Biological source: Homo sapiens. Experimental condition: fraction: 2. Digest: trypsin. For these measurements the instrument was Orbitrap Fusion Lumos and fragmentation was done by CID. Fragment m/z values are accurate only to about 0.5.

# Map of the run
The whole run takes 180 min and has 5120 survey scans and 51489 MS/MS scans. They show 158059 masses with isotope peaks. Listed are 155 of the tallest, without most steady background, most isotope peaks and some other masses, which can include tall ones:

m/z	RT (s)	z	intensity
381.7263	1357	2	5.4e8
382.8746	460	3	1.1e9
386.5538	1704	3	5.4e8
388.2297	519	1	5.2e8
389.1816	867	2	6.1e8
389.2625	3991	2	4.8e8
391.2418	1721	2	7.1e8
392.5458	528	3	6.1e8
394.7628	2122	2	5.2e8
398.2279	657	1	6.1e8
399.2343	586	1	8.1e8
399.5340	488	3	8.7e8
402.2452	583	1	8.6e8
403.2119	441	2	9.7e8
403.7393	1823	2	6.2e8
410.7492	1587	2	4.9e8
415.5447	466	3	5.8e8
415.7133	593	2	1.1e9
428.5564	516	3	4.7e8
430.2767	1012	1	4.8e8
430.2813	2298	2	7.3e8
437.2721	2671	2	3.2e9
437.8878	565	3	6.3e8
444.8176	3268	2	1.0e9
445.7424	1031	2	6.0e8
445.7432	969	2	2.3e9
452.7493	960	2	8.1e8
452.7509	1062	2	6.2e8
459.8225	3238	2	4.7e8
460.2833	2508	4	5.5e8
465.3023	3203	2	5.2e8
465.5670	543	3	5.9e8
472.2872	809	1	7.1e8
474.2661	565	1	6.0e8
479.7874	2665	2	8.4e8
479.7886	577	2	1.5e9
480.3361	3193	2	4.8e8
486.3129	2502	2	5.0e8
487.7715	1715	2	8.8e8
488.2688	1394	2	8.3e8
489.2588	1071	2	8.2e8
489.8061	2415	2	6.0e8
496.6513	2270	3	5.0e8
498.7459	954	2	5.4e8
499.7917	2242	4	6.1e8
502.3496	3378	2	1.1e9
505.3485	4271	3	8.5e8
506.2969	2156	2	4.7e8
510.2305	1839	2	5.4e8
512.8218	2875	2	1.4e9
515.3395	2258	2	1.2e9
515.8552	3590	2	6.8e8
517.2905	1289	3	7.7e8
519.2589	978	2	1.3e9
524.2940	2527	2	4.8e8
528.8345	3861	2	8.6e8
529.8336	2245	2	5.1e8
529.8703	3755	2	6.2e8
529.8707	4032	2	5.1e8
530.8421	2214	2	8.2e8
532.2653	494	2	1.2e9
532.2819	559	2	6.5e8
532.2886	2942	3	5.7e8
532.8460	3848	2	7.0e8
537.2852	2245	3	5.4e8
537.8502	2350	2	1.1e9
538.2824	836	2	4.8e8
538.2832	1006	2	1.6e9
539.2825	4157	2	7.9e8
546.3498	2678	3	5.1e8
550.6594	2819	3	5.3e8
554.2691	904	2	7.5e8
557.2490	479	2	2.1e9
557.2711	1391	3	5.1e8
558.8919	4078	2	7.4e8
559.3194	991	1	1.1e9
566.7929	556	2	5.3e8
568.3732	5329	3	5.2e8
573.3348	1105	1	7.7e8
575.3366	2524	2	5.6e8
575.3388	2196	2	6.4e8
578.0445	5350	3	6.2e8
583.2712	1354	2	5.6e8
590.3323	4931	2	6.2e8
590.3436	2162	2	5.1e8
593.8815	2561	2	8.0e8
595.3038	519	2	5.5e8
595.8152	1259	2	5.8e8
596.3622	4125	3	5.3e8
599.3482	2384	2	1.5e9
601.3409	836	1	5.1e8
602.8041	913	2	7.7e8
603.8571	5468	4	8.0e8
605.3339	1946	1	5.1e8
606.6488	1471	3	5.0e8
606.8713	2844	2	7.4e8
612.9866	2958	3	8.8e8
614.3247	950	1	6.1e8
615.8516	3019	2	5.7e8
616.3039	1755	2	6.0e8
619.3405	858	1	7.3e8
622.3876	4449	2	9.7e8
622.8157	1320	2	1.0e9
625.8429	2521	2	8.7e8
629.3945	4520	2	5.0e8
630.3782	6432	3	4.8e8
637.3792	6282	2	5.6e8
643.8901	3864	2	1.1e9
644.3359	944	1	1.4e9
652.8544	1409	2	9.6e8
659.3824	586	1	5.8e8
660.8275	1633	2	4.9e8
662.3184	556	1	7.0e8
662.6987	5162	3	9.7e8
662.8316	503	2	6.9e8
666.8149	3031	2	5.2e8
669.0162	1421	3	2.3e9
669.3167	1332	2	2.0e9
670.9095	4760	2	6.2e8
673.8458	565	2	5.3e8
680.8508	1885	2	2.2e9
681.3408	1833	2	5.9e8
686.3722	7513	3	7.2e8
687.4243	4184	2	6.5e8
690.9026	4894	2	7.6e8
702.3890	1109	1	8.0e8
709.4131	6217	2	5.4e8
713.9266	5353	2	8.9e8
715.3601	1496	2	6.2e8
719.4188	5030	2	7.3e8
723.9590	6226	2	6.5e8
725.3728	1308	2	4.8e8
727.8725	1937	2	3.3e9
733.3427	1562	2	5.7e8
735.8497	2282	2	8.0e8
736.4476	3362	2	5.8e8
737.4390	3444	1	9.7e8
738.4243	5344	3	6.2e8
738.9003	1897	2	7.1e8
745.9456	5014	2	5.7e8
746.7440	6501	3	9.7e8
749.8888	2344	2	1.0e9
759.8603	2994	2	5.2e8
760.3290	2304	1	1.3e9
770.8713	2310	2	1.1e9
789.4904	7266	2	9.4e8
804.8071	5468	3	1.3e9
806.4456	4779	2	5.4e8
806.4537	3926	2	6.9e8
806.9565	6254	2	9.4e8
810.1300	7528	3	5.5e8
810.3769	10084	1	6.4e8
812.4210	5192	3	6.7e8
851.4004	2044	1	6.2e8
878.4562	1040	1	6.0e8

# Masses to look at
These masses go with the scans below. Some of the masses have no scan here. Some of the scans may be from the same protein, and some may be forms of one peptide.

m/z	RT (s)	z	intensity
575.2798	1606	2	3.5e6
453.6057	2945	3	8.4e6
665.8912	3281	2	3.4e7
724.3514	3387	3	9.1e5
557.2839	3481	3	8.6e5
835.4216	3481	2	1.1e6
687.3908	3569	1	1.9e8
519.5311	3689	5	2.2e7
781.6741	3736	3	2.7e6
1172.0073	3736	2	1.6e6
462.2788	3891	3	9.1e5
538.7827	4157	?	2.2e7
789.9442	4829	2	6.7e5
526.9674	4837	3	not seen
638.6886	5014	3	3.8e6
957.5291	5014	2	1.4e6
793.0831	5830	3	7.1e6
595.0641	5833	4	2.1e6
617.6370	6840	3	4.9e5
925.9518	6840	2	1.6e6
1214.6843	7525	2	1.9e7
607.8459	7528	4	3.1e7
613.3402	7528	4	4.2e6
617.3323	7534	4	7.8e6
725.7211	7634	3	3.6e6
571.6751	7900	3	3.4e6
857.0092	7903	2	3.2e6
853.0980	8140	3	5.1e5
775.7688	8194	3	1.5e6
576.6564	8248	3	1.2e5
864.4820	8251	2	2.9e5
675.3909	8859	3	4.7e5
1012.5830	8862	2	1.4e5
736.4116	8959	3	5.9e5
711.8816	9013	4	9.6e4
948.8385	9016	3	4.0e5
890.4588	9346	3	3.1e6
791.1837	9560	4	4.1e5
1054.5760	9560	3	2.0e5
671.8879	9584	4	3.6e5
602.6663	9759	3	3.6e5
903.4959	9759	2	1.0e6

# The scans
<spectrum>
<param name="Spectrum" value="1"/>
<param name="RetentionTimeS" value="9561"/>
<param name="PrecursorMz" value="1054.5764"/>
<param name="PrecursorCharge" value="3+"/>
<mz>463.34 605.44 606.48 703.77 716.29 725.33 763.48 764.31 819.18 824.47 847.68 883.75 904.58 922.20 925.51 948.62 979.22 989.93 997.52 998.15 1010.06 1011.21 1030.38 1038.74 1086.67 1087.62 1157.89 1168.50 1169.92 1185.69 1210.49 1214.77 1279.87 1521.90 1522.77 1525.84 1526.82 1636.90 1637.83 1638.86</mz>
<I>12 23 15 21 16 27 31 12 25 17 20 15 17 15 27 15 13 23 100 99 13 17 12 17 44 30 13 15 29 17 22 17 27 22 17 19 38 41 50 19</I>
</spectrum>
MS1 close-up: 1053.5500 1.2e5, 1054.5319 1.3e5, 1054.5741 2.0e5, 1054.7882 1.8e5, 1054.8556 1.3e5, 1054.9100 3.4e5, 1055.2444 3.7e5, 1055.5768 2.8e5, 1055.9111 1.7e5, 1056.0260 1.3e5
Call: [+229.1629]-YLVELGC[+47.9847]IK[+229.1629]PLC[+57.0215]DLLTVM[+15.9949]DSK[+229.1629]
Certainty: probable
Peaks accounted for:
- 997.52: y13++
- 1637.83: y12 13C
- 1636.90: y12
- 763.48: b9++
- 1169.92: b16++
- 725.33: y4
- 925.51: y6
- 819.18: y12++
- 605.44: b3
- 1525.84: b9
- 1214.77: y17++
- 1038.74: y7
- 904.58: b6
- 824.47: y5
- 948.62: b12++
- 463.34: y2

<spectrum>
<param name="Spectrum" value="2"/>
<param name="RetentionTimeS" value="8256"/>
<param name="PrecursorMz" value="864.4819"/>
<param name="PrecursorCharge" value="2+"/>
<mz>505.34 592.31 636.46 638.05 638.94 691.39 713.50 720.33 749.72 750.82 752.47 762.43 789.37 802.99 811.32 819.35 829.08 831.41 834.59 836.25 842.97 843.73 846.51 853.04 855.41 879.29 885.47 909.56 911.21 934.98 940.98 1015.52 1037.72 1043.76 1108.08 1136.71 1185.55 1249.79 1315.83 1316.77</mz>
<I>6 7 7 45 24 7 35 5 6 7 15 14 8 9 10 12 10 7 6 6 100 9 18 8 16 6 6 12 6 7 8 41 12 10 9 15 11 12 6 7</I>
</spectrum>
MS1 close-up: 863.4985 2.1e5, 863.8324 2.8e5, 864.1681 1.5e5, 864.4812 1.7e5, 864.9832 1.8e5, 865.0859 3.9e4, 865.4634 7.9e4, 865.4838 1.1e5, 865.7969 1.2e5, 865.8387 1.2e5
Call: [+229.1629]-ISLGLPVGAVINC[+57.0215]AD
Certainty: confident
Peaks accounted for:
- 1015.52: y10
- 713.50: b5
- 855.41: parent-H2O++
- 1136.71: b10
- 762.43: y7
- 819.35: y8
- 1037.72: b9
- 909.56: b7
- 1249.79: b11
- 1185.55: y12
- 592.31: y5
- 691.39: y6

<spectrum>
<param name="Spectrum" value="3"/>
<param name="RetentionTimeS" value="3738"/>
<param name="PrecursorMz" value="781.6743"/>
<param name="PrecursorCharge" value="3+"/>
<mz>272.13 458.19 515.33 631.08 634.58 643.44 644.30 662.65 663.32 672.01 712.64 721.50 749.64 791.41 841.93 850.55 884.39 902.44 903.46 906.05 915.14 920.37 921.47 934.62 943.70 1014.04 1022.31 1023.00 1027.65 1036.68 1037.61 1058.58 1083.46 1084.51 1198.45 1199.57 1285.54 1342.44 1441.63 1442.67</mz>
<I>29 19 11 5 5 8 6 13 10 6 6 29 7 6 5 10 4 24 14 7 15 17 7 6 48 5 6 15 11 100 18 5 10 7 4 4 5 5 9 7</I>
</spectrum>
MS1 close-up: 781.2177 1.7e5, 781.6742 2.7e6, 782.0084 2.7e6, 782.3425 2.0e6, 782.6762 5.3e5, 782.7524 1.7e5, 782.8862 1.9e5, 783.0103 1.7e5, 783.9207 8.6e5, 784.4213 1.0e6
Call: [+229.1629]-ESSEEEYDSGVEEEGWPR
Certainty: confident
Peaks accounted for:
- 1036.68: b16++
- 943.70: b15++
- 721.50: b11++
- 272.13: y2
- 902.44: y7
- 458.19: y3
- 920.37: b6
- 915.14: b14++
- 903.46: y7 13C
- 515.33: y4
- 1027.65: b16-H2O++
- 850.55: b13++
- 1083.46: b7
- 1441.63: b11
- 643.44: b9++
- 1084.51: b7 13C
- 1442.67: b11 13C
- 921.47: b6 13C
- 672.01: b10++
- 934.62: b15-H2O++
- 791.41: b5
- 631.08: y11++
- 1285.54: b9
- 1058.58: y9
- 1342.44: b10
- 884.39: y7-H2O
- 1198.45: b8

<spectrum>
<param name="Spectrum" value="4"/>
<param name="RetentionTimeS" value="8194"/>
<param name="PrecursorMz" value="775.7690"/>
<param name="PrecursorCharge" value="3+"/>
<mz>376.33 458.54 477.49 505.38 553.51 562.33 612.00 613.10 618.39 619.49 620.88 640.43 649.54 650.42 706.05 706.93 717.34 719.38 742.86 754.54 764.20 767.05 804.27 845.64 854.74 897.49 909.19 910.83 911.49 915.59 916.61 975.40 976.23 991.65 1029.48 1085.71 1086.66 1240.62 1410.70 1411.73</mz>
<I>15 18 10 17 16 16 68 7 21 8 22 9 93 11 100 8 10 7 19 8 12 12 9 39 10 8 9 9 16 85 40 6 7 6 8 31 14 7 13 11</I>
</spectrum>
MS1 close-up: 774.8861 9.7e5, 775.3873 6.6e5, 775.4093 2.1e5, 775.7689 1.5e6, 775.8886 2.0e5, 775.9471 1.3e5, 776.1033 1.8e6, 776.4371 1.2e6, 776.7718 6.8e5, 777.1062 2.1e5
Call: [+229.1629]-GGPMFYASTVGLPTVLEK[+229.1629]
Certainty: probable
Peaks accounted for:
- 706.05: b12++
- 649.54: b11++
- 915.59: y6
- 612.00: b10-H2O++
- 916.61: y6 13C
- 845.64: b15-H2O++
- 1085.71: y8
- 620.88: b10++
- 618.39: y3
- 458.54: y6++
- 505.38: y2
- 911.49: b16++
- 562.33: b9-H2O++
- 376.33: y1
- 1086.66: y8 13C
- 1410.70: b12
- 1411.73: b12 13C
- 717.34: y4
- 477.49: b7++
- 854.74: b15++
- 640.43: b11-H2O++
- 804.27: y13++
- 619.49: y3 13C
- 897.49: y6-H2O
- 754.54: b13++
- 1240.62: b10
- 719.38: b5
- 975.40: b17++
- 991.65: y16++

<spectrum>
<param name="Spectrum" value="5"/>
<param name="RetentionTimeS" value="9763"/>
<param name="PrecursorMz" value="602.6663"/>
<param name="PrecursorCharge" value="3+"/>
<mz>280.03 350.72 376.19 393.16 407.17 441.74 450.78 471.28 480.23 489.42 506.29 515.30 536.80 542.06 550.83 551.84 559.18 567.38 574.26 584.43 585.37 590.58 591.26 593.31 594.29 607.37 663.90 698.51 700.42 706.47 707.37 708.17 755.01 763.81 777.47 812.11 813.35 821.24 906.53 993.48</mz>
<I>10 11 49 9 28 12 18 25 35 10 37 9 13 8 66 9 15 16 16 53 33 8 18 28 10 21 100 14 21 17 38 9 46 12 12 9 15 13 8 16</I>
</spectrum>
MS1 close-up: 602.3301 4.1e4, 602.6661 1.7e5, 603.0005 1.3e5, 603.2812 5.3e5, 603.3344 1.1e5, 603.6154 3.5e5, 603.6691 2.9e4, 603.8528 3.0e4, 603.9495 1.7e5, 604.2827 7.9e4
Call: [+229.1629]-DINQLSEALLSLNF
Certainty: confident
Peaks accounted for:
- 663.90: b10++
- 550.83: b8++
- 376.19: y3-NH3
- 755.01: b12-H2O++
- 707.37: b11++
- 506.29: b7-H2O++
- 480.23: y4
- 593.31: y5
- 700.42: b4
- 607.37: b9++
- 706.47: y6
- 993.48: y9
- 813.35: b5
- 698.51: b11-H2O++
- 821.24: b13++
- 763.81: b12++
- 777.47: y7
- 594.29: y5 13C
- 280.03: y2
- 812.11: b13-H2O++
- 515.30: b7++
- 393.16: y3
- 906.53: y8
- 542.06: b8-H2O++

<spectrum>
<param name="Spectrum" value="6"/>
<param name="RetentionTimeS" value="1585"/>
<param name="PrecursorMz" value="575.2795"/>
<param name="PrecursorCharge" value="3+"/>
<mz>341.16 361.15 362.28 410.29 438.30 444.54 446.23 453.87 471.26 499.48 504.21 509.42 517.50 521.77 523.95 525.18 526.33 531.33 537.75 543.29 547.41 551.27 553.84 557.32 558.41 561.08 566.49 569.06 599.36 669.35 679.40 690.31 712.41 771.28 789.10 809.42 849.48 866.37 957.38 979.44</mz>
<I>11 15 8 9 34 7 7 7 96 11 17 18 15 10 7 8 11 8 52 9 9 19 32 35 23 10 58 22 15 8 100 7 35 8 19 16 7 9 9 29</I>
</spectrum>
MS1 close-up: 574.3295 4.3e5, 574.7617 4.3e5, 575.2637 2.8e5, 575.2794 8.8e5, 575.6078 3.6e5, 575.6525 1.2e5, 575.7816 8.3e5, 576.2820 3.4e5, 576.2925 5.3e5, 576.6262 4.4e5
Call: unknown

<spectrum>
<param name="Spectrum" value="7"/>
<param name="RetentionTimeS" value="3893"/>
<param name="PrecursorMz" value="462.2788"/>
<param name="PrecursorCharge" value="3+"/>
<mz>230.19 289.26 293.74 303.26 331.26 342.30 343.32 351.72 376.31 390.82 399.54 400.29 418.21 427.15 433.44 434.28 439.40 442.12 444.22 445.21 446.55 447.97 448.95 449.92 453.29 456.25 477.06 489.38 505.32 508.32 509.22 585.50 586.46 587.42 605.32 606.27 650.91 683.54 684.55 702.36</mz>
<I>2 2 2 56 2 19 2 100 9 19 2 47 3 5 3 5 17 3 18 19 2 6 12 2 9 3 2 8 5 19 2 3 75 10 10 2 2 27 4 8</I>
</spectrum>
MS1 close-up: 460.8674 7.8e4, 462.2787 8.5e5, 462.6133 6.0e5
Call: [+229.1629]-DYPPPPLK[+229.1629]
Certainty: confident
Peaks accounted for:
- 351.72: b4++
- 586.46: y3
- 303.26: b3++
- 400.29: b5++
- 683.54: y4
- 342.30: y4++
- 508.32: b2
- 390.82: y5++
- 439.40: y6++
- 448.95: b6++
- 587.42: y3 13C
- 605.32: b3
- 376.31: y1
- 702.36: b4
- 489.38: y2
- 505.32: b7++
- 684.55: y4 13C
- 606.27: b3 13C
- 293.74: y3++
- 509.22: b2 13C

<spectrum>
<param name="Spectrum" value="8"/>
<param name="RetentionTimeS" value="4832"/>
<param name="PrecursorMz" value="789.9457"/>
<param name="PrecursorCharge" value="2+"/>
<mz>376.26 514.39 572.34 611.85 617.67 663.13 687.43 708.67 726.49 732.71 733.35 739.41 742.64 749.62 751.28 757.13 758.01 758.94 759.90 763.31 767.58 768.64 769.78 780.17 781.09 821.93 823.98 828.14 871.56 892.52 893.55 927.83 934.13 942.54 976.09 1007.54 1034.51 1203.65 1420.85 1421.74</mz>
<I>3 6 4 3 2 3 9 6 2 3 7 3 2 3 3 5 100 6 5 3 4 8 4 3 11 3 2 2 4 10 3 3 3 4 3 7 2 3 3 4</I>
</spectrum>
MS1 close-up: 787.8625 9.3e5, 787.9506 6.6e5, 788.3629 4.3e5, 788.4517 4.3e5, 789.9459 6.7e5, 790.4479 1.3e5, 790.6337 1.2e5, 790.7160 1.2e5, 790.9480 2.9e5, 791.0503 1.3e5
Call: [+229.1629]-GAVDDAIAFGGK[+229.1629]
Certainty: confident
Peaks accounted for:
- 758.01: b6
- 781.09: parent-H2O++
- 892.52: y7
- 687.43: b5
- 1007.54: y8
- 758.94: b6 13C
- 871.56: b7
- 942.54: b8
- 572.34: b4
- 376.26: y1
- 893.55: y7 13C

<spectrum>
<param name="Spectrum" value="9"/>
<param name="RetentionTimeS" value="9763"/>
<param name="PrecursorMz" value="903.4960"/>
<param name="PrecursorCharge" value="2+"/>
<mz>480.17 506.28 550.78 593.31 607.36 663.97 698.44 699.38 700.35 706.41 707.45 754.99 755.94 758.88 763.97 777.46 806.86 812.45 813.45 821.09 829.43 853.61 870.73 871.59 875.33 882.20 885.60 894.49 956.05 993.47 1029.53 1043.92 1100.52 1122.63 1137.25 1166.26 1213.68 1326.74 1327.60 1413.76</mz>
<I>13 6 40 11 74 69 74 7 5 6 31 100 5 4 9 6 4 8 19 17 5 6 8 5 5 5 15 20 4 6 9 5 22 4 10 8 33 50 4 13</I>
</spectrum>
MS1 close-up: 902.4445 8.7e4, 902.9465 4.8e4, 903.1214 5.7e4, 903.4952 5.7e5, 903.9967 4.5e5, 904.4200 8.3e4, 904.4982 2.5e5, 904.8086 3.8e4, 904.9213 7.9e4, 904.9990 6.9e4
Same neutral mass as scan 5, in a different charge state and at about the same time. Recurring here: scan 5's b4, b5, y4, y5, y6, y7 and y9.
Call: [+229.1629]-DINQLSEALLSLNF
Certainty: confident
Peaks accounted for:
- 1326.74: b10
- 1213.68: b9
- 1100.52: b8
- 894.49: parent-H2O++
- 813.45: b5
- 480.17: y4
- 1413.76: b11
- 593.31: y5
- 1029.53: b7
- 993.47: y9
- 706.41: y6
- 777.46: y7
- 700.35: b4
- 1327.60: b10 13C

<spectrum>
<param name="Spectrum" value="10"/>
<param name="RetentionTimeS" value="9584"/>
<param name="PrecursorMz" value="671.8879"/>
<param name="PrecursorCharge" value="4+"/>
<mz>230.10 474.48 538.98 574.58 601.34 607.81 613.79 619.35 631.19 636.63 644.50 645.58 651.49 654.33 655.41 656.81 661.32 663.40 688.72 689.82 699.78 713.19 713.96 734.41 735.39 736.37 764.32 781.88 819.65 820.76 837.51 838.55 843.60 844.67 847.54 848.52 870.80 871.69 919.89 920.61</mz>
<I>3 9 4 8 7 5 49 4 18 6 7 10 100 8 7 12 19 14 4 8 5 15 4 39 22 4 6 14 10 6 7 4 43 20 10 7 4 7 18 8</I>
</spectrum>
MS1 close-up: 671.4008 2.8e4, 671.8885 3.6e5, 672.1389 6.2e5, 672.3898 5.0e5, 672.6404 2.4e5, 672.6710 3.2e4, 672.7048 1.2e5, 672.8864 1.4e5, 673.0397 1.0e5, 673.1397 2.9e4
Call: [+229.1629]-IFEDIPTLEDLAETLK[+229.1629]K[+229.1629] + a sodium ion in place of a proton (+21.982 Da) (site open)
Certainty: probable
Peaks accounted for:
- 651.49: y13+++
- 613.79: y12+++
- 734.41: b4
- 735.39: b4 13C
- 631.19: y7++
- 919.89: b14++ or y12++
- 713.19: b10++
- 781.88: y16+++
- 847.54: b5
- 474.48: y4++
- 574.58: y6++
- 601.34: b3-H2O
- 848.52: b5 13C
- 619.35: b3
- 688.72: y8++
- 538.98: y5++

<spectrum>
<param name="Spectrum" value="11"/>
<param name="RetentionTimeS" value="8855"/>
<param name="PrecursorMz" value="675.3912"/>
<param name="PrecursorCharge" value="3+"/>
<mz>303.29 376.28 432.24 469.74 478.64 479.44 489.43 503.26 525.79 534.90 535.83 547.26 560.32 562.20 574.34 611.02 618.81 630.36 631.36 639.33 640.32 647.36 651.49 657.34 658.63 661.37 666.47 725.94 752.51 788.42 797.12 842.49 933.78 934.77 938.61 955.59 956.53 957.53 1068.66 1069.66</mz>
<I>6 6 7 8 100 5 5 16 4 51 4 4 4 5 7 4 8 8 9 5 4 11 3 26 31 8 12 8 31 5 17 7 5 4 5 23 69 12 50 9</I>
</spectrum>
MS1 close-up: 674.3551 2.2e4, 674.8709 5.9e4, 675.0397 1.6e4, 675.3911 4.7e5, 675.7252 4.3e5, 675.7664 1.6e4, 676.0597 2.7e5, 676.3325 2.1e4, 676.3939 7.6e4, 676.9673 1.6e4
Call: [+229.1629]-LSSLPDLIPALTAAEQR
Certainty: confident
Peaks accounted for:
- 478.64: y9++
- 956.53: y9
- 534.90: b8++
- 1068.66: b8
- 752.51: b13-H2O++
- 657.34: y6-H2O
- 955.59: b7
- 797.12: b14++
- 503.26: y4
- 957.53: y9 13C
- 666.47: b11-H2O++
- 618.81: b10++
- 469.74: y9-H2O++
- 630.36: b4
- 725.94: b12++
- 432.24: y3
- 842.49: b6
- 574.34: y5
- 303.29: y2
- 489.43: a3
- 788.42: y7
- 525.79: b8-H2O++

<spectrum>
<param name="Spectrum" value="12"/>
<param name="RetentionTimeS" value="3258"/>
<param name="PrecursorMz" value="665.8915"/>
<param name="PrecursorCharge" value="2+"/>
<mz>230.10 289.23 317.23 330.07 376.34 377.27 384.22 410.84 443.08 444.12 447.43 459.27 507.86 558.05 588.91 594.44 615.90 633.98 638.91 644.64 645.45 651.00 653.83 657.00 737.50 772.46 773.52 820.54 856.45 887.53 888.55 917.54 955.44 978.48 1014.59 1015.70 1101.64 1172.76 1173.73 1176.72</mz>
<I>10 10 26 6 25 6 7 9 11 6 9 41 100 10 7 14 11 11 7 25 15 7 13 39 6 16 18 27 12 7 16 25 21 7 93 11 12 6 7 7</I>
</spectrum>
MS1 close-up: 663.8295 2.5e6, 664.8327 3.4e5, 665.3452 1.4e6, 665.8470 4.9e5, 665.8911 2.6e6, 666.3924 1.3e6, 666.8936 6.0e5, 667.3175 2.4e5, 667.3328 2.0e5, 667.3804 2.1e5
Call: [+229.1629]-SPPPEFAK[+229.1629]
Certainty: confident
Peaks accounted for:
- 507.86: y7++
- 1014.59: y7
- 459.27: y6++
- 657.00: parent-H2O++
- 820.54: y5
- 317.23: b1
- 917.54: y6
- 376.34: y1
- 955.44: b7
- 594.44: y3
- 1015.70: y7 13C
- 289.23: a1
- 410.84: y5++
- 447.43: y2
- 737.50: b5
- 377.27: y1 13C

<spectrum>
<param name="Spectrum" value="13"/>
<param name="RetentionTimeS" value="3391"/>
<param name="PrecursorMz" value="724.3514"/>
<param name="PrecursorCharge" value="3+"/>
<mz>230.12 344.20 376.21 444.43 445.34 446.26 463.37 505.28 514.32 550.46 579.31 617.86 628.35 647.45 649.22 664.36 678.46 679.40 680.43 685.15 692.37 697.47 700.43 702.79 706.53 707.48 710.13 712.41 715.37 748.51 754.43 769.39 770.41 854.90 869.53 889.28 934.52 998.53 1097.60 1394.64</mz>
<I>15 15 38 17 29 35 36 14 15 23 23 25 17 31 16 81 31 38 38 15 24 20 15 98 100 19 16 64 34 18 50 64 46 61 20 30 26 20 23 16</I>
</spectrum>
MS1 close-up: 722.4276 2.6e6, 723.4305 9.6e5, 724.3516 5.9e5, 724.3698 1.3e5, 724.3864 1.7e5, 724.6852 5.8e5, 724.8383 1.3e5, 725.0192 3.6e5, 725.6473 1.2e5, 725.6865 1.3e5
Call: [+229.1629]-EIEM[+15.9949]SVDDDDINSSK[+229.1629]
Certainty: confident
Peaks accounted for:
- 664.36: y4
- 712.41: y11++
- 854.90: b13++
- 754.43: b11++
- 376.21: y1
- 463.37: y2
- 889.28: b14-H2O++
- 445.34: y2-H2O
- 934.52: b6
- 550.46: y3
- 748.51: b4
- 444.43: a2
- 1394.64: b10

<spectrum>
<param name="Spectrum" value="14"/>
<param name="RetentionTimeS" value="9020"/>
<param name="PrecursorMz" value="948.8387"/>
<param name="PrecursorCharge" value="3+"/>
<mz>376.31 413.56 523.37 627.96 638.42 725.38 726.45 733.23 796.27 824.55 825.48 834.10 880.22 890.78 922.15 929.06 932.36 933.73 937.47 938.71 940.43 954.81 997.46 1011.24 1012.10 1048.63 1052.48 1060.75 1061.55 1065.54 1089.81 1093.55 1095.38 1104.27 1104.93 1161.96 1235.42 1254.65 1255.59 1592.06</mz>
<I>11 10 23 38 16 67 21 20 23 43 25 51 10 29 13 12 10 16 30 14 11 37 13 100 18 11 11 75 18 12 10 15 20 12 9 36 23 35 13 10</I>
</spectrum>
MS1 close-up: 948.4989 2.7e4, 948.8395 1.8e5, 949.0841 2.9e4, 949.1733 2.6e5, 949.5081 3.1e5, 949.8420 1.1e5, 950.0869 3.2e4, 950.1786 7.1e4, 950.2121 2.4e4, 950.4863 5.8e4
Call: [+229.1629]-ASDHEGLLSDPLSDLQLVSDFK[+229.1629]
Certainty: confident
Peaks accounted for:
- 1011.24: b17++
- 1060.75: b18++
- 725.38: y4
- 834.10: b14++
- 824.55: y5
- 627.96: b10++
- 954.81: b16++
- 1161.96: b20++
- 1254.65: b10
- 937.47: y6
- 890.78: b15++
- 825.48: y5 13C
- 1235.42: b21++
- 796.27: y12++
- 523.37: y2
- 726.45: y4 13C
- 733.23: b12++
- 638.42: y3
- 1255.59: b10 13C
- 1065.54: y7
- 1104.27: b19++
- 1048.63: y7-NH3
- 376.31: y1

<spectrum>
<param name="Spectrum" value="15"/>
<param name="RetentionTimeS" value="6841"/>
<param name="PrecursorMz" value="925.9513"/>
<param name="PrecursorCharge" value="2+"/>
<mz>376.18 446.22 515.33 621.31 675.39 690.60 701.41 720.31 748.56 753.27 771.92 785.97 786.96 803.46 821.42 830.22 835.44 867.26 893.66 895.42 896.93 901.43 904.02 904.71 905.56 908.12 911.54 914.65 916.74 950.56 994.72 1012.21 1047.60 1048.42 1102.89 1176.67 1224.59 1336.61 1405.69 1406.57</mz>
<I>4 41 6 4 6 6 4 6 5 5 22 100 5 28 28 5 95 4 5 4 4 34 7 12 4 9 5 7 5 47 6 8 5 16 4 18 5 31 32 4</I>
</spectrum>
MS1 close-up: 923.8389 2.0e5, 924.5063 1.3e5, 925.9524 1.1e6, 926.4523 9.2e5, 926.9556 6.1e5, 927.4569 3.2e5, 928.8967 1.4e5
Call: [+229.1629]-TDPFIFPEC[+57.0215]PHVY
Certainty: confident
Peaks accounted for:
- 785.97: b11++
- 835.44: b12++
- 950.56: b6
- 446.22: b2
- 901.43: y7
- 1405.69: y11
- 1336.61: b9
- 803.46: b5
- 1176.67: b8
- 1048.42: y8
- 690.60: b4
- 675.39: y5
- 1047.60: b7
- 1406.57: y11 13C

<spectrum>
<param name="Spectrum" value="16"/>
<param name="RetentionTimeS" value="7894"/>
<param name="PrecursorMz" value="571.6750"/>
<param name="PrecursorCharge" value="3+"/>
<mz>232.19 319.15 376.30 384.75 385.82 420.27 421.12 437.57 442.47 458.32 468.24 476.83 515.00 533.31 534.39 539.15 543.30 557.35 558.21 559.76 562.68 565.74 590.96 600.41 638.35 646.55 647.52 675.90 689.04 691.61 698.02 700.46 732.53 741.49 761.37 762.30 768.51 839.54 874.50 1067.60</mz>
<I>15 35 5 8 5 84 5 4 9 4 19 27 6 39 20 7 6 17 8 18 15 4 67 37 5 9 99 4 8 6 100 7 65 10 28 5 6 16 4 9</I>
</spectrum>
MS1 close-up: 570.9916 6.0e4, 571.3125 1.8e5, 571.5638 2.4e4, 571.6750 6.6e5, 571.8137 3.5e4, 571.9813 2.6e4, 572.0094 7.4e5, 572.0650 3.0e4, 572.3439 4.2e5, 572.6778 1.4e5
Call: [+229.1629]-LTGVPAALDLITSGR
Certainty: confident
Peaks accounted for:
- 698.02: b12++
- 647.52: b11++
- 420.27: y4
- 590.96: b10++
- 732.53: b13-H2O++
- 533.31: y5
- 600.41: b4
- 319.15: y3
- 761.37: y7
- 476.83: b8++
- 557.35: y11++
- 839.54: b7
- 232.19: y2
- 741.49: b13++
- 646.55: y6
- 1067.60: b9
- 689.04: b12-H2O++
- 384.75: b6++
- 768.51: b6
- 638.35: b11-H2O++
- 421.12: y4 13C
- 762.30: y7 13C
- 565.74: parent-H2O+++
- 874.50: y8

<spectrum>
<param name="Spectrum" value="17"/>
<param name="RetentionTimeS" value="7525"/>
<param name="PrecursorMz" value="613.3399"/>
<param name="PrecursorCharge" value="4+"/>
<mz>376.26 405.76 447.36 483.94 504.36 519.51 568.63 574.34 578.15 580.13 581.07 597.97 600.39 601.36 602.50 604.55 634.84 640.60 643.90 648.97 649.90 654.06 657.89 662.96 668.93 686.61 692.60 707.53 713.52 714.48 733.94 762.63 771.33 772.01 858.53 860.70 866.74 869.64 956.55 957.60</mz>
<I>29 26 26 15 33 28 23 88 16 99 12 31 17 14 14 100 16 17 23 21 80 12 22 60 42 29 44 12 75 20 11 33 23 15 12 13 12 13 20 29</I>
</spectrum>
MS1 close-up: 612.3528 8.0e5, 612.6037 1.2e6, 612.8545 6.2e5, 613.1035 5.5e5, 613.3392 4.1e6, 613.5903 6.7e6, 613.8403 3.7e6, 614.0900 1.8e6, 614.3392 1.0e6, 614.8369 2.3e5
Call: [+229.1629]-ISLGLPVGAVINC[+57.0215]ADNTGAK[+229.1629] with a sodium ion in place of a proton (+21.982 Da); the site is not settled
Certainty: possible
Peaks accounted for:
- 713.52: b5
- 762.63: b13++
- 504.36: y3
- 376.26: y1
- 447.36: y2
- 771.33: y13++
- 657.89: y10++
- 648.97: y10-H2O++
- 714.48: b5 13C
- 600.39: b4
- 869.64: y15++
- 866.74: b15++
- 707.53: y11++

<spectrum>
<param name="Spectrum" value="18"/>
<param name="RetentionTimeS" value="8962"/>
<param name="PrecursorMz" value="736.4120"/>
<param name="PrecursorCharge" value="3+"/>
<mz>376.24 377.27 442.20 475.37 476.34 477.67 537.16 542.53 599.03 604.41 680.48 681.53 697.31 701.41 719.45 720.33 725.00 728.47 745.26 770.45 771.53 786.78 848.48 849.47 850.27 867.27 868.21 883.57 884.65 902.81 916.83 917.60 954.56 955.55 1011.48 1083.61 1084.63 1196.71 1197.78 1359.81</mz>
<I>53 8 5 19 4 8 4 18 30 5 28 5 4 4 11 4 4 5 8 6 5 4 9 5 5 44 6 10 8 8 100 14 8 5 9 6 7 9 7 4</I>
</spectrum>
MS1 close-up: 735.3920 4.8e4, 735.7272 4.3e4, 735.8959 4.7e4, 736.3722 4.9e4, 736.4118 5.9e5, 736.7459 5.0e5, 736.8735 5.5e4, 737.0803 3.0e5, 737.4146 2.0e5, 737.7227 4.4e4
Call: [+229.1629]-DLQLALAELYEDEVK[+229.1629]
Certainty: confident
Peaks accounted for:
- 916.83: b14++
- 376.24: y1
- 867.27: b13++
- 599.03: b9++
- 680.48: b10++
- 475.37: y2
- 542.53: b8++
- 719.45: y4
- 883.57: b6
- 1196.71: b9
- 848.48: y5
- 1011.48: y6
- 477.67: b7++
- 377.27: y1 13C
- 954.56: b7
- 1197.78: b9 13C
- 770.45: b5
- 1083.61: b8
- 604.41: y3
- 849.47: y5 13C
- 955.55: b7 13C
- 701.41: y4-H2O
- 1359.81: b10
- 476.34: y2 13C
- 720.33: y4 13C

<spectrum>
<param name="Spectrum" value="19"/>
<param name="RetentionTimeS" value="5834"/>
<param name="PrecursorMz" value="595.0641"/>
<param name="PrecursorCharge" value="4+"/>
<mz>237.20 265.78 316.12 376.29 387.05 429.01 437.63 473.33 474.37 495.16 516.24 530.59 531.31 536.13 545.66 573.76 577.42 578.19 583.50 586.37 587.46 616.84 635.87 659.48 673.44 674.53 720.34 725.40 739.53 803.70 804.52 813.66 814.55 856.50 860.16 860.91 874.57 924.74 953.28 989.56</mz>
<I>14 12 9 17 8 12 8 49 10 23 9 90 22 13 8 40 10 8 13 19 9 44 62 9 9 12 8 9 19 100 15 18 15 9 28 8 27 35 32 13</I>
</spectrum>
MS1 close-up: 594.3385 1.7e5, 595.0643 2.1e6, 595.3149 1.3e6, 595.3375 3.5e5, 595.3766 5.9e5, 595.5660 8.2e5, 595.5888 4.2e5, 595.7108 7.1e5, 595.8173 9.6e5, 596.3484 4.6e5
Call: [+229.1629]-DC[+57.0215]PDNPHIWLQLEGPK[+229.1629]
Certainty: confident
Peaks accounted for:
- 803.70: b11++
- 530.59: y3
- 473.33: y2
- 924.74: b13++
- 953.28: b14++
- 860.16: b12++
- 739.53: b10++
- 376.29: y1
- 237.20: y2++
- 265.78: y3++
- 474.37: y2 13C
- 725.40: y10++
- 659.48: y4
- 387.05: y5++

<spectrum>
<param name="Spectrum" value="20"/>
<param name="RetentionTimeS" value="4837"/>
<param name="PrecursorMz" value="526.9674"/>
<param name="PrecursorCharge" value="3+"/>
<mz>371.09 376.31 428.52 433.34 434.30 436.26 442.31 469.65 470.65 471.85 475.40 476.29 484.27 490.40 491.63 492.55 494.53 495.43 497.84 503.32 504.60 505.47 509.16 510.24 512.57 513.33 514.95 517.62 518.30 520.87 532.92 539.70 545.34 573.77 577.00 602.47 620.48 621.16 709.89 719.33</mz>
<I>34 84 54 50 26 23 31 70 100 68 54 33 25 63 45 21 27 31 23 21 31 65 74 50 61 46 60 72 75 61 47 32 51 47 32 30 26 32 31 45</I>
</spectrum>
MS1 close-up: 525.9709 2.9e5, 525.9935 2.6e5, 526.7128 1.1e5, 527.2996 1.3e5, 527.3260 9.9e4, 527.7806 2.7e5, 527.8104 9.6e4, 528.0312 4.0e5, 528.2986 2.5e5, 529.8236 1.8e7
Call: [+229.1629]-GAVDDAIAFGGK[+229.1629]
Certainty: probable
Peaks accounted for:
- 376.31: y1
- 490.40: y3
- 545.34: b9++
- 433.34: y2
- 573.77: b10++
- 504.60: y8++
- 602.47: b11++ or y10-H2O++
- 620.48: y4-NH3
- 436.26: b7++

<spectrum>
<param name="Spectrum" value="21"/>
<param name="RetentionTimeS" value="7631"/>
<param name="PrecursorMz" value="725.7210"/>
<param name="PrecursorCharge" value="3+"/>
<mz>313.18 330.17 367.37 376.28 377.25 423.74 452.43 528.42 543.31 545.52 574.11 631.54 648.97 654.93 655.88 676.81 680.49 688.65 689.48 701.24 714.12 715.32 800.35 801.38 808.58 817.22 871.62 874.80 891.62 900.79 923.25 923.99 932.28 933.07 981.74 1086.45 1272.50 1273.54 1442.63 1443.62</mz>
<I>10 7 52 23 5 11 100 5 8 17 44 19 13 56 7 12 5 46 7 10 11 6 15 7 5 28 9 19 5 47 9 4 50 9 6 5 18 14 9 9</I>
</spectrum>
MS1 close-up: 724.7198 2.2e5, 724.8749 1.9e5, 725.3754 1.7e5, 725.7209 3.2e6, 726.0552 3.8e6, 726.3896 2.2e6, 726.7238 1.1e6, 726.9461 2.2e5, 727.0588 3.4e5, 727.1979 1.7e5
Call: unassigned

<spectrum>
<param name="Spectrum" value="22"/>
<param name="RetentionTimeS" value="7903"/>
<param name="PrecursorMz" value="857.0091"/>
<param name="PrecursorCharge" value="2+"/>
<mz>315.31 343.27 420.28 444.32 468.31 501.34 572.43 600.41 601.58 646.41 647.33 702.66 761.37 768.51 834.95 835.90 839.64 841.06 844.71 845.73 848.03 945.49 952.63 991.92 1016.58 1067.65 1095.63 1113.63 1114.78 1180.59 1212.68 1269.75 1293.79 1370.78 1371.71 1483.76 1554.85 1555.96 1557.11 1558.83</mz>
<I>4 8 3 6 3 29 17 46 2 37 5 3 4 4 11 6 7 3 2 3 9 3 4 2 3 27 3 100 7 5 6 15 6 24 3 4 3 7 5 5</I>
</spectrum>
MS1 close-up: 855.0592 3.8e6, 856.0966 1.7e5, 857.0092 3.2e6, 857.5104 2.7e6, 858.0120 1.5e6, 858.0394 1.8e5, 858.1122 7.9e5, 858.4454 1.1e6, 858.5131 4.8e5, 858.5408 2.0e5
Same neutral mass as scan 16, in a different charge state and at about the same time. Shared peaks include that scan's b4, b6, b7, b9, y4, y6 and y7.
Call: [+229.1629]-LTGVPAALDLITSGR
Certainty: confident
Peaks accounted for:
- 1113.63: y11
- 600.41: b4
- 646.41: y6
- 501.34: b3
- 1067.65: b9
- 1370.78: y14
- 572.43: a4
- 1269.75: y13
- 848.03: parent-H2O++
- 343.27: b1
- 1114.78: y11 13C
- 839.64: b7
- 444.32: b2
- 1293.79: b11
- 1212.68: y12
- 647.33: y6 13C
- 1180.59: b10
- 315.31: a1
- 761.37: y7
- 952.63: b8
- 768.51: b6
- 420.28: y4
- 1371.71: y14 13C
- 1016.58: y10
- 945.49: y9
- 1095.63: y11-H2O
- 601.58: b4 13C

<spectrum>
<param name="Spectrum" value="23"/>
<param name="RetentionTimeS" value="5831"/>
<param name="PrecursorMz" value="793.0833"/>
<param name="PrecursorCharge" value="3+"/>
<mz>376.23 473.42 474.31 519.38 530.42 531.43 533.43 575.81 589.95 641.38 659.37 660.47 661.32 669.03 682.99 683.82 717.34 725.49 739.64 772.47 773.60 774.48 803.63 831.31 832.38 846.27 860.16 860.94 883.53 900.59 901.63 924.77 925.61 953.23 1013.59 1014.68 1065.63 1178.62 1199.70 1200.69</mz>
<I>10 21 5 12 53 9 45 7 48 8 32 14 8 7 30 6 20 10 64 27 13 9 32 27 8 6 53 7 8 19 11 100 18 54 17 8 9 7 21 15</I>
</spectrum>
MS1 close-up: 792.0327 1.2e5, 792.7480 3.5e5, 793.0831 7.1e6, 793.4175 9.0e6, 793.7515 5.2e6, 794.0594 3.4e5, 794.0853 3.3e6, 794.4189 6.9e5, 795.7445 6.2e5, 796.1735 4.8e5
Same neutral mass as scan 19, in a different charge state and at about the same time. Recurring here: scan 19's b12++, b13++, b14++, y1, y2, y3, y4 and y10++.
Call: [+229.1629]-DC[+57.0215]PDNPHIWLQLEGPK[+229.1629]
Certainty: confident
Peaks accounted for:
- 924.77: b13++
- 739.64: b10++
- 953.23: b14++
- 860.16: b12++
- 530.42: y3
- 589.95: b8++
- 533.43: b7++
- 803.63: b11++
- 659.37: y4
- 682.99: b9++
- 772.47: y5
- 831.31: b5
- 473.42: y2
- 1199.70: y8
- 717.34: b4
- 900.59: y6
- 1013.59: y7
- 1200.69: y8 13C
- 660.47: y4 13C
- 773.60: y5 13C
- 901.63: y6 13C
- 725.49: y10++
- 376.23: y1
- 531.43: y3 13C
- 1014.68: y7 13C
- 641.38: y4-H2O
- 832.38: b5 13C
- 883.53: y6-NH3
- 1178.62: b8
- 474.31: y2 13C

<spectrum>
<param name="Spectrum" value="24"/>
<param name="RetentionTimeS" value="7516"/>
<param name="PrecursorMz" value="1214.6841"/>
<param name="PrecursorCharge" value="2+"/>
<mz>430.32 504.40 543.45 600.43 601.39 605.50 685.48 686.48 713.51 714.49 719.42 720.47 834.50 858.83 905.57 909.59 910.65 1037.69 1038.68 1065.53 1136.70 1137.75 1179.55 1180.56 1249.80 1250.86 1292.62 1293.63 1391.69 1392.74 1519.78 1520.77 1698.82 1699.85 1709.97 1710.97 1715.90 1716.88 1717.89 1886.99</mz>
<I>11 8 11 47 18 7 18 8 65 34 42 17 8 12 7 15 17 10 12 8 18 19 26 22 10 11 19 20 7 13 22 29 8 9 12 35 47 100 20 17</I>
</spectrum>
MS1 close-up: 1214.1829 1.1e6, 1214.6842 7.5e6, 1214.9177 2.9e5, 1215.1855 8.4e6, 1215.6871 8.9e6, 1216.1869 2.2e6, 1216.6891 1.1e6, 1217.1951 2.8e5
Compared with scan 2, the neutral mass is about 700.40 Da heavier. The peaks in common include scan 2's b5, b7, b9, b10 and b11. Moved by the same mass: that scan's y5 to 1292.62 (y10 here), y6 to 1391.69 (y11 here), y8 to 1519.78 (y13 here), y10 to 1715.90 (y15 here).
Call: [+229.1629]-ISLGLPVGAVINC[+57.0215]ADNTGAK[+229.1629]
Certainty: confident
Peaks accounted for:
- 713.51: b5
- 600.43: b4
- 1715.90: y15
- 719.42: y5
- 714.49: b5 13C
- 1179.55: y9
- 1180.56: y9 13C
- 1519.78: y13
- 1292.62: y10
- 685.48: a5
- 1136.70: b10
- 601.39: b4 13C
- 720.47: y5 13C
- 909.59: b7
- 858.83: y15++
- 1709.97: b15
- 543.45: b3
- 430.32: b2
- 1037.69: b9
- 1249.80: b11
- 1699.85: y15-NH3 13C
- 1065.53: y8
- 834.50: y6
- 1698.82: y15-NH3
- 504.40: y3
- 1391.69: y11
- 905.57: y7
- 605.50: y4

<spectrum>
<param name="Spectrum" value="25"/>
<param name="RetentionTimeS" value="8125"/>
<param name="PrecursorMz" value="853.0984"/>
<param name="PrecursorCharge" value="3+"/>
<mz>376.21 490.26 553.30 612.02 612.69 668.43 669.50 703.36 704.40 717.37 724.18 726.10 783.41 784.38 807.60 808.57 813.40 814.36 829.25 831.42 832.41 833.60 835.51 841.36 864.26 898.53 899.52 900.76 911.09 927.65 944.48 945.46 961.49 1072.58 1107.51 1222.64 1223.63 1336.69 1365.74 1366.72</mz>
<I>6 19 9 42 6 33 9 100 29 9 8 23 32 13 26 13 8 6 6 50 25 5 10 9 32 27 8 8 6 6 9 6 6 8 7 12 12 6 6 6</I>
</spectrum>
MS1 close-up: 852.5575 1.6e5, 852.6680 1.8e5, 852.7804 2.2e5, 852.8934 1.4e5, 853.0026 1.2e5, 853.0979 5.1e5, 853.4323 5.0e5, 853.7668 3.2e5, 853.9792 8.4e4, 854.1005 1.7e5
Call: [+229.1629]-EMPPVDPNILDYIQPSTQDR
Certainty: probable
Peaks accounted for:
- 703.36: y6
- 831.42: y7
- 612.02: y10++
- 668.43: y11++ or b10++
- 783.41: b5
- 864.26: b13++
- 704.40: y6 13C
- 898.53: b6
- 807.60: b12++
- 832.41: y7 13C
- 726.10: b11++
- 490.26: b2
- 784.38: b5 13C
- 1222.64: b9 or y10
- 944.48: y8
- 717.37: b11-H2O++ or b11-NH3++
- 899.52: b6 13C
- 813.40: y7-H2O
- 1107.51: y9
- 945.46: y8 13C

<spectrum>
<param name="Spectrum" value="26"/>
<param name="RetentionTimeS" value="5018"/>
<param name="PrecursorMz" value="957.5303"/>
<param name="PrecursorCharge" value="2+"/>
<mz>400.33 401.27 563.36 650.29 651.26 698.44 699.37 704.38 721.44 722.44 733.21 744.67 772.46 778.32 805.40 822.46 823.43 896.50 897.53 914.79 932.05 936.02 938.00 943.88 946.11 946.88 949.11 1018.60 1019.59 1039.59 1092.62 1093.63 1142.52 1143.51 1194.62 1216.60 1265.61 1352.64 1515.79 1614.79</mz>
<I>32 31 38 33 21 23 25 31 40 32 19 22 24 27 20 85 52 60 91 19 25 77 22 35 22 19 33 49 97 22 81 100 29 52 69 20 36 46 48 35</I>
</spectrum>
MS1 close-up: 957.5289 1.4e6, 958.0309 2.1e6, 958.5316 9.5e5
Call: [+229.1629]-AVYSATPVPTPSLPER
Certainty: confident
Peaks accounted for:
- 822.46: b6
- 1092.62: y10
- 896.50: y8
- 823.43: b6 13C
- 1018.60: b8
- 721.44: b5
- 563.36: b3
- 650.29: b4
- 400.33: b2
- 401.27: y3
- 698.44: y6
- 1216.60: b10

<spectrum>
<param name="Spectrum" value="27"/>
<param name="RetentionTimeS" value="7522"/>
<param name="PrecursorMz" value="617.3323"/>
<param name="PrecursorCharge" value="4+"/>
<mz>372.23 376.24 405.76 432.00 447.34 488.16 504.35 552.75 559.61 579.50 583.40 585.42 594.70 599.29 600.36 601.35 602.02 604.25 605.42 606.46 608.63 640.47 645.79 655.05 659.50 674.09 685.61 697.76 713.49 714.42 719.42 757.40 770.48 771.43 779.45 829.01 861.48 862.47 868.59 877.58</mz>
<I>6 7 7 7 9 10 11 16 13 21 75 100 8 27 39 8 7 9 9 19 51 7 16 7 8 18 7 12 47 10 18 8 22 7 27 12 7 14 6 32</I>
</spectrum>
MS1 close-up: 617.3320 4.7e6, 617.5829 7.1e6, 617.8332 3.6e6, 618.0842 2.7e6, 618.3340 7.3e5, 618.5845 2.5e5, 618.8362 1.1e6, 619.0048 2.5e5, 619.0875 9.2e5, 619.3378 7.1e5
Call: [+229.1629]-ISLGLPVGAVINC[+57.0215]ADNTGAK[+229.1629] plus a calcium ion in place of two protons (+37.947 Da), site not determined
Certainty: possible
Peaks accounted for:
- 713.49: b5
- 600.36: b4
- 877.58: y15++
- 779.45: y13++
- 770.48: y13-H2O++
- 719.42: y5
- 829.01: y14++
- 504.35: y3
- 714.42: b5 13C
- 447.34: y2
- 605.42: y4
- 601.35: b4 13C
- 376.24: y1
- 868.59: y15-H2O++

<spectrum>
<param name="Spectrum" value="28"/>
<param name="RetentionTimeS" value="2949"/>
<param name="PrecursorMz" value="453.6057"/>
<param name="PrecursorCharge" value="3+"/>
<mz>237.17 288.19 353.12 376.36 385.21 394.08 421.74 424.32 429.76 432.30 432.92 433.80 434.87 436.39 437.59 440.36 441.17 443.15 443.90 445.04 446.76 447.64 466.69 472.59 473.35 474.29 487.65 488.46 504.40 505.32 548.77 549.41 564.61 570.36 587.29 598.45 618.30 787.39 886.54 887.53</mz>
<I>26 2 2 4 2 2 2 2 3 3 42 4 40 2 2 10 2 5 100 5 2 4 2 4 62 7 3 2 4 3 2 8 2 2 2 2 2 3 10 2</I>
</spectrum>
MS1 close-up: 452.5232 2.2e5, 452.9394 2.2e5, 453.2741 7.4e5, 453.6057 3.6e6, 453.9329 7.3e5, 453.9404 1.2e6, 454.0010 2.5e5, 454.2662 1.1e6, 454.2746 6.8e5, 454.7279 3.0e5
Call: [+229.1629]-DQVNLSPK[+229.1629]
Certainty: likely
Peaks accounted for:
- 443.90: b6++ or y6++
- 473.35: y2
- 434.87: b6-H2O++ or y6-H2O++
- 237.17: y2++ or b2++
- 886.54: y6 or b6
- 474.29: y2 13C
- 376.36: y1
- 787.39: y5

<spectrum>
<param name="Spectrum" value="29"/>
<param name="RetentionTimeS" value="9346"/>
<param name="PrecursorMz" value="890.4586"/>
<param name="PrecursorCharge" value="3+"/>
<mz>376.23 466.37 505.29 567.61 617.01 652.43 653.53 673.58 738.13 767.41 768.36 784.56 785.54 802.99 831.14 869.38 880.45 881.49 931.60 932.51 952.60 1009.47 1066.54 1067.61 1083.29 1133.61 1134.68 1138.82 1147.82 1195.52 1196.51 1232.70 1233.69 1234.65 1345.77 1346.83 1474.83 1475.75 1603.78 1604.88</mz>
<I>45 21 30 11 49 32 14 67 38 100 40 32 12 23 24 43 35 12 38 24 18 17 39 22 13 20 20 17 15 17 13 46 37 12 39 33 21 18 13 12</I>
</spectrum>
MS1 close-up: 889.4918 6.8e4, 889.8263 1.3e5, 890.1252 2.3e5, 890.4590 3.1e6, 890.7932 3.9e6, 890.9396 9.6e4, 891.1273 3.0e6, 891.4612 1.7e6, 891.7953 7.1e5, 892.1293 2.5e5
Call: [+229.1629]-VINDLFSDVLEEGELDM[+15.9949]EK[+229.1629]
Certainty: confident
Peaks accounted for:
- 767.41: y4
- 673.58: b10++
- 617.01: b9++
- 1232.70: b9
- 376.23: y1
- 768.36: y4 13C
- 1345.77: b10
- 1066.54: y7
- 931.60: b6
- 738.13: b11++
- 1233.69: b9 13C
- 880.45: y5
- 1346.83: b10 13C
- 784.56: b5
- 652.43: y3
- 505.29: y2
- 831.14: b13++
- 932.51: b6 13C
- 1067.61: y7 13C
- 466.37: b6++
- 1474.83: b11
- 1133.61: b8
- 1475.75: b11 13C
- 1009.47: y6 or b16++
- 1195.52: y8
- 1138.82: b18-H2O++
- 1147.82: b18++
- 653.53: y3 13C
- 1196.51: y8 13C
- 1083.29: b17++
- 1603.78: b12
- 881.49: y5 13C
- 785.54: b5 13C
- 1604.88: b12 13C
- 567.61: b8++

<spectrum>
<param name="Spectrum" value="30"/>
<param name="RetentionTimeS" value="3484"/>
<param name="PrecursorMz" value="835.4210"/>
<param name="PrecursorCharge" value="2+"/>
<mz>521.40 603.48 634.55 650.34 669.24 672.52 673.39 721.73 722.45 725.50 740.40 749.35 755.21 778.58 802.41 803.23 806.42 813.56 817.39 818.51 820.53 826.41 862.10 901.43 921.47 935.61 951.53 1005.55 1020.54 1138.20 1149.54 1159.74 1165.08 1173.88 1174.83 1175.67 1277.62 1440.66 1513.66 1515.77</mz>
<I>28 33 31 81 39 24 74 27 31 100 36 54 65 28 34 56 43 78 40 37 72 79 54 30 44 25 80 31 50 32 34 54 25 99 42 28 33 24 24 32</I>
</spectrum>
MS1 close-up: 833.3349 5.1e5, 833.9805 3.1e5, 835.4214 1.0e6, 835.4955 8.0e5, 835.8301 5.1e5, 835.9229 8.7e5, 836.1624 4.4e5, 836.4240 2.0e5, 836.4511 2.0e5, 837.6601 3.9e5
Call: [+229.1629]-YQEVWTSSTSPR
Certainty: confident
Peaks accounted for:
- 650.34: b3
- 826.41: parent-H2O++
- 749.35: b4
- 1020.54: y9
- 921.47: y8
- 1149.54: y10
- 1277.62: y11
- 521.40: b2
- 935.61: b5

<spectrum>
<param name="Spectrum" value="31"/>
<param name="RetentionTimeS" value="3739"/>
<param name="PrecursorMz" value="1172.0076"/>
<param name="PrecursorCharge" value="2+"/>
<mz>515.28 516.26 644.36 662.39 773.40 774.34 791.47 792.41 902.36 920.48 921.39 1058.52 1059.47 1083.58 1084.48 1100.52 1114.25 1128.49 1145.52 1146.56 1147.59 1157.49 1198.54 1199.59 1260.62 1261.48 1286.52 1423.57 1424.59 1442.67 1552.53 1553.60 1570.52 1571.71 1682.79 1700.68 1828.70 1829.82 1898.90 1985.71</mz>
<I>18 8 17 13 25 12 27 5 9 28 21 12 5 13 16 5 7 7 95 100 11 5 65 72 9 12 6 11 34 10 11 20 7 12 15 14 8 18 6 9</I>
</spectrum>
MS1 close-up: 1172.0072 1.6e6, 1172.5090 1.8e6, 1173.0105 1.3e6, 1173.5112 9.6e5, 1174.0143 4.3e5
Same neutral mass as scan 3, at another charge and at about the same time. The peaks in common include that scan's b5, b6, b7, b8 and y9.
Call: [+229.1629]-ESSEEEYDSGVEEEGWPR
Certainty: confident
Peaks accounted for:
- 1145.52: y10
- 1198.54: b8
- 1424.59: b11-NH3
- 920.48: b6
- 791.47: b5
- 773.40: y6 or b5-H2O
- 921.39: b6 13C
- 515.28: y4 or b3-H2O
- 644.36: y5 or b4-H2O
- 1083.58: b7
- 662.39: b4
- 1058.52: y9
- 1423.57: y12
- 1260.62: y11
- 902.36: y7 or b6-H2O
- 1828.70: b14
- 1570.52: b12
- 1128.49: y10-NH3
- 1059.47: y9 13C
- 792.41: b5 13C

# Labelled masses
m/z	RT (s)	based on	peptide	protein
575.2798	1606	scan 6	no label	-
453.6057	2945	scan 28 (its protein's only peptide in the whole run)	[+229.1629]-DQVNLSPK[+229.1629] (uncertain)	SGO1, if the peptide is right (rests on one peptide)
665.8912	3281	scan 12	[+229.1629]-SPPPEFAK[+229.1629]	KPNA1
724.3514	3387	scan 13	[+229.1629]-EIEM[+15.9949]SVDDDDINSSK[+229.1629]	ANLN
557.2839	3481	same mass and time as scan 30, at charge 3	[+229.1629]-YQEVWTSSTSPR	PEAK1
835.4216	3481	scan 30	[+229.1629]-YQEVWTSSTSPR	PEAK1
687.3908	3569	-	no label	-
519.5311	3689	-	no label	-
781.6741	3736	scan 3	[+229.1629]-ESSEEEYDSGVEEEGWPR	CLPX
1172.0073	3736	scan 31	[+229.1629]-ESSEEEYDSGVEEEGWPR	CLPX
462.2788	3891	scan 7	[+229.1629]-DYPPPPLK[+229.1629]	RBM6
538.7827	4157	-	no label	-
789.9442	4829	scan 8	[+229.1629]-GAVDDAIAFGGK[+229.1629]	PEAK1
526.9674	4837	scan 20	[+229.1629]-GAVDDAIAFGGK[+229.1629]	PEAK1
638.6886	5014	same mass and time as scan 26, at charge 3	[+229.1629]-AVYSATPVPTPSLPER	MRPS35
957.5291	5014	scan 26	[+229.1629]-AVYSATPVPTPSLPER	MRPS35
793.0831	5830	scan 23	[+229.1629]-DC[+57.0215]PDNPHIWLQLEGPK[+229.1629]	KHNYN
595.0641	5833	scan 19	[+229.1629]-DC[+57.0215]PDNPHIWLQLEGPK[+229.1629]	KHNYN
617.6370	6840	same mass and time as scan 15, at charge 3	[+229.1629]-TDPFIFPEC[+57.0215]PHVY	POLD2
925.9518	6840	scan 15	[+229.1629]-TDPFIFPEC[+57.0215]PHVY	POLD2
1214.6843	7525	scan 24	[+229.1629]-ISLGLPVGAVINC[+57.0215]ADNTGAK[+229.1629]	RPL23
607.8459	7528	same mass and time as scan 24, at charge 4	[+229.1629]-ISLGLPVGAVINC[+57.0215]ADNTGAK[+229.1629]	RPL23
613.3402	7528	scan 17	[+229.1629]-ISLGLPVGAVINC[+57.0215]ADNTGAK[+229.1629] plus a sodium ion in place of a proton (+21.982 Da), site not determined (only a guess)	RPL23, if the peptide is right
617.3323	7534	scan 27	[+229.1629]-ISLGLPVGAVINC[+57.0215]ADNTGAK[+229.1629] plus a calcium ion in place of two protons (+37.947 Da), site not determined (only a guess)	RPL23, if the peptide is right
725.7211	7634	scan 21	no label	-
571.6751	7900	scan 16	[+229.1629]-LTGVPAALDLITSGR	EHHADH
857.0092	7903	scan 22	[+229.1629]-LTGVPAALDLITSGR	EHHADH
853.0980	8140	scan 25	[+229.1629]-EMPPVDPNILDYIQPSTQDR	RBM6
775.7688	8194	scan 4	[+229.1629]-GGPMFYASTVGLPTVLEK[+229.1629]	EHHADH
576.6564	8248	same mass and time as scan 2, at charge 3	[+229.1629]-ISLGLPVGAVINC[+57.0215]AD	RPL23
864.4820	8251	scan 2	[+229.1629]-ISLGLPVGAVINC[+57.0215]AD	RPL23
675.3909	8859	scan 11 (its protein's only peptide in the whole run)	[+229.1629]-LSSLPDLIPALTAAEQR	PPP4R4 (rests on one peptide)
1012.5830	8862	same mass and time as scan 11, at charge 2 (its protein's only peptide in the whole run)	[+229.1629]-LSSLPDLIPALTAAEQR	PPP4R4 (rests on one peptide)
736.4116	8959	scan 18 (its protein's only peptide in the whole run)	[+229.1629]-DLQLALAELYEDEVK[+229.1629]	UBXN2B (rests on one peptide)
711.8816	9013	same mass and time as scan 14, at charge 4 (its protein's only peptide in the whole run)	[+229.1629]-ASDHEGLLSDPLSDLQLVSDFK[+229.1629]	RAB11FIP1 (rests on one peptide)
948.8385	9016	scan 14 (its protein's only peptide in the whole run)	[+229.1629]-ASDHEGLLSDPLSDLQLVSDFK[+229.1629]	RAB11FIP1 (rests on one peptide)
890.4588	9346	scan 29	[+229.1629]-VINDLFSDVLEEGELDM[+15.9949]EK[+229.1629]	ANLN
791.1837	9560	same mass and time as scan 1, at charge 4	[+229.1629]-YLVELGC[+47.9847]IK[+229.1629]PLC[+57.0215]DLLTVM[+15.9949]DSK[+229.1629]	KPNA1
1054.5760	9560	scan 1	[+229.1629]-YLVELGC[+47.9847]IK[+229.1629]PLC[+57.0215]DLLTVM[+15.9949]DSK[+229.1629]	KPNA1
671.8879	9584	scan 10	[+229.1629]-IFEDIPTLEDLAETLK[+229.1629]K[+229.1629] and a sodium ion in place of a proton (+21.982 Da), position not fixed by the fragments	IFI16
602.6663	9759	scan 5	[+229.1629]-DINQLSEALLSLNF	KHNYN
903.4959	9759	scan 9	[+229.1629]-DINQLSEALLSLNF	KHNYN

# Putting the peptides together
- Scans 1 and 12: 2 peptides of Importin subunit alpha-5 (KPNA1, P52294). These scans cover residues 244-251 and 418-438 of its 538 residues.
- Scans 2 and 24: 2 peptides of Large ribosomal subunit protein uL14 (RPL23, P62829). These scans cover residues 16-35 of its 140 residues. Scans 17 and 27 may belong here too.
- Scans 4, 16 and 22: 2 peptides of Peroxisomal bifunctional enzyme (EHHADH, Q08426). These scans cover residues 142-156 and 661-678 of its 723 residues.
- Scans 5, 9, 19 and 23: 2 peptides of Protein KHNYN (KHNYN, O15037). These scans cover residues 45-60 and 665-678 of its 678 residues.
- Scans 7 and 25: 2 peptides of RNA-binding protein 6 (RBM6, P78332). These scans cover residues 29-36 and 284-303 of its 1123 residues.
- Scans 8, 20 and 30: 2 peptides of Inactive tyrosine-protein kinase PEAK1 (PEAK1, Q9H792). These scans cover residues 531-542 and 1128-1139 of its 1746 residues.
- Scans 13 and 29: 2 peptides of Anillin (ANLN, Q9NQW6). These scans cover residues 549-582 of its 1124 residues.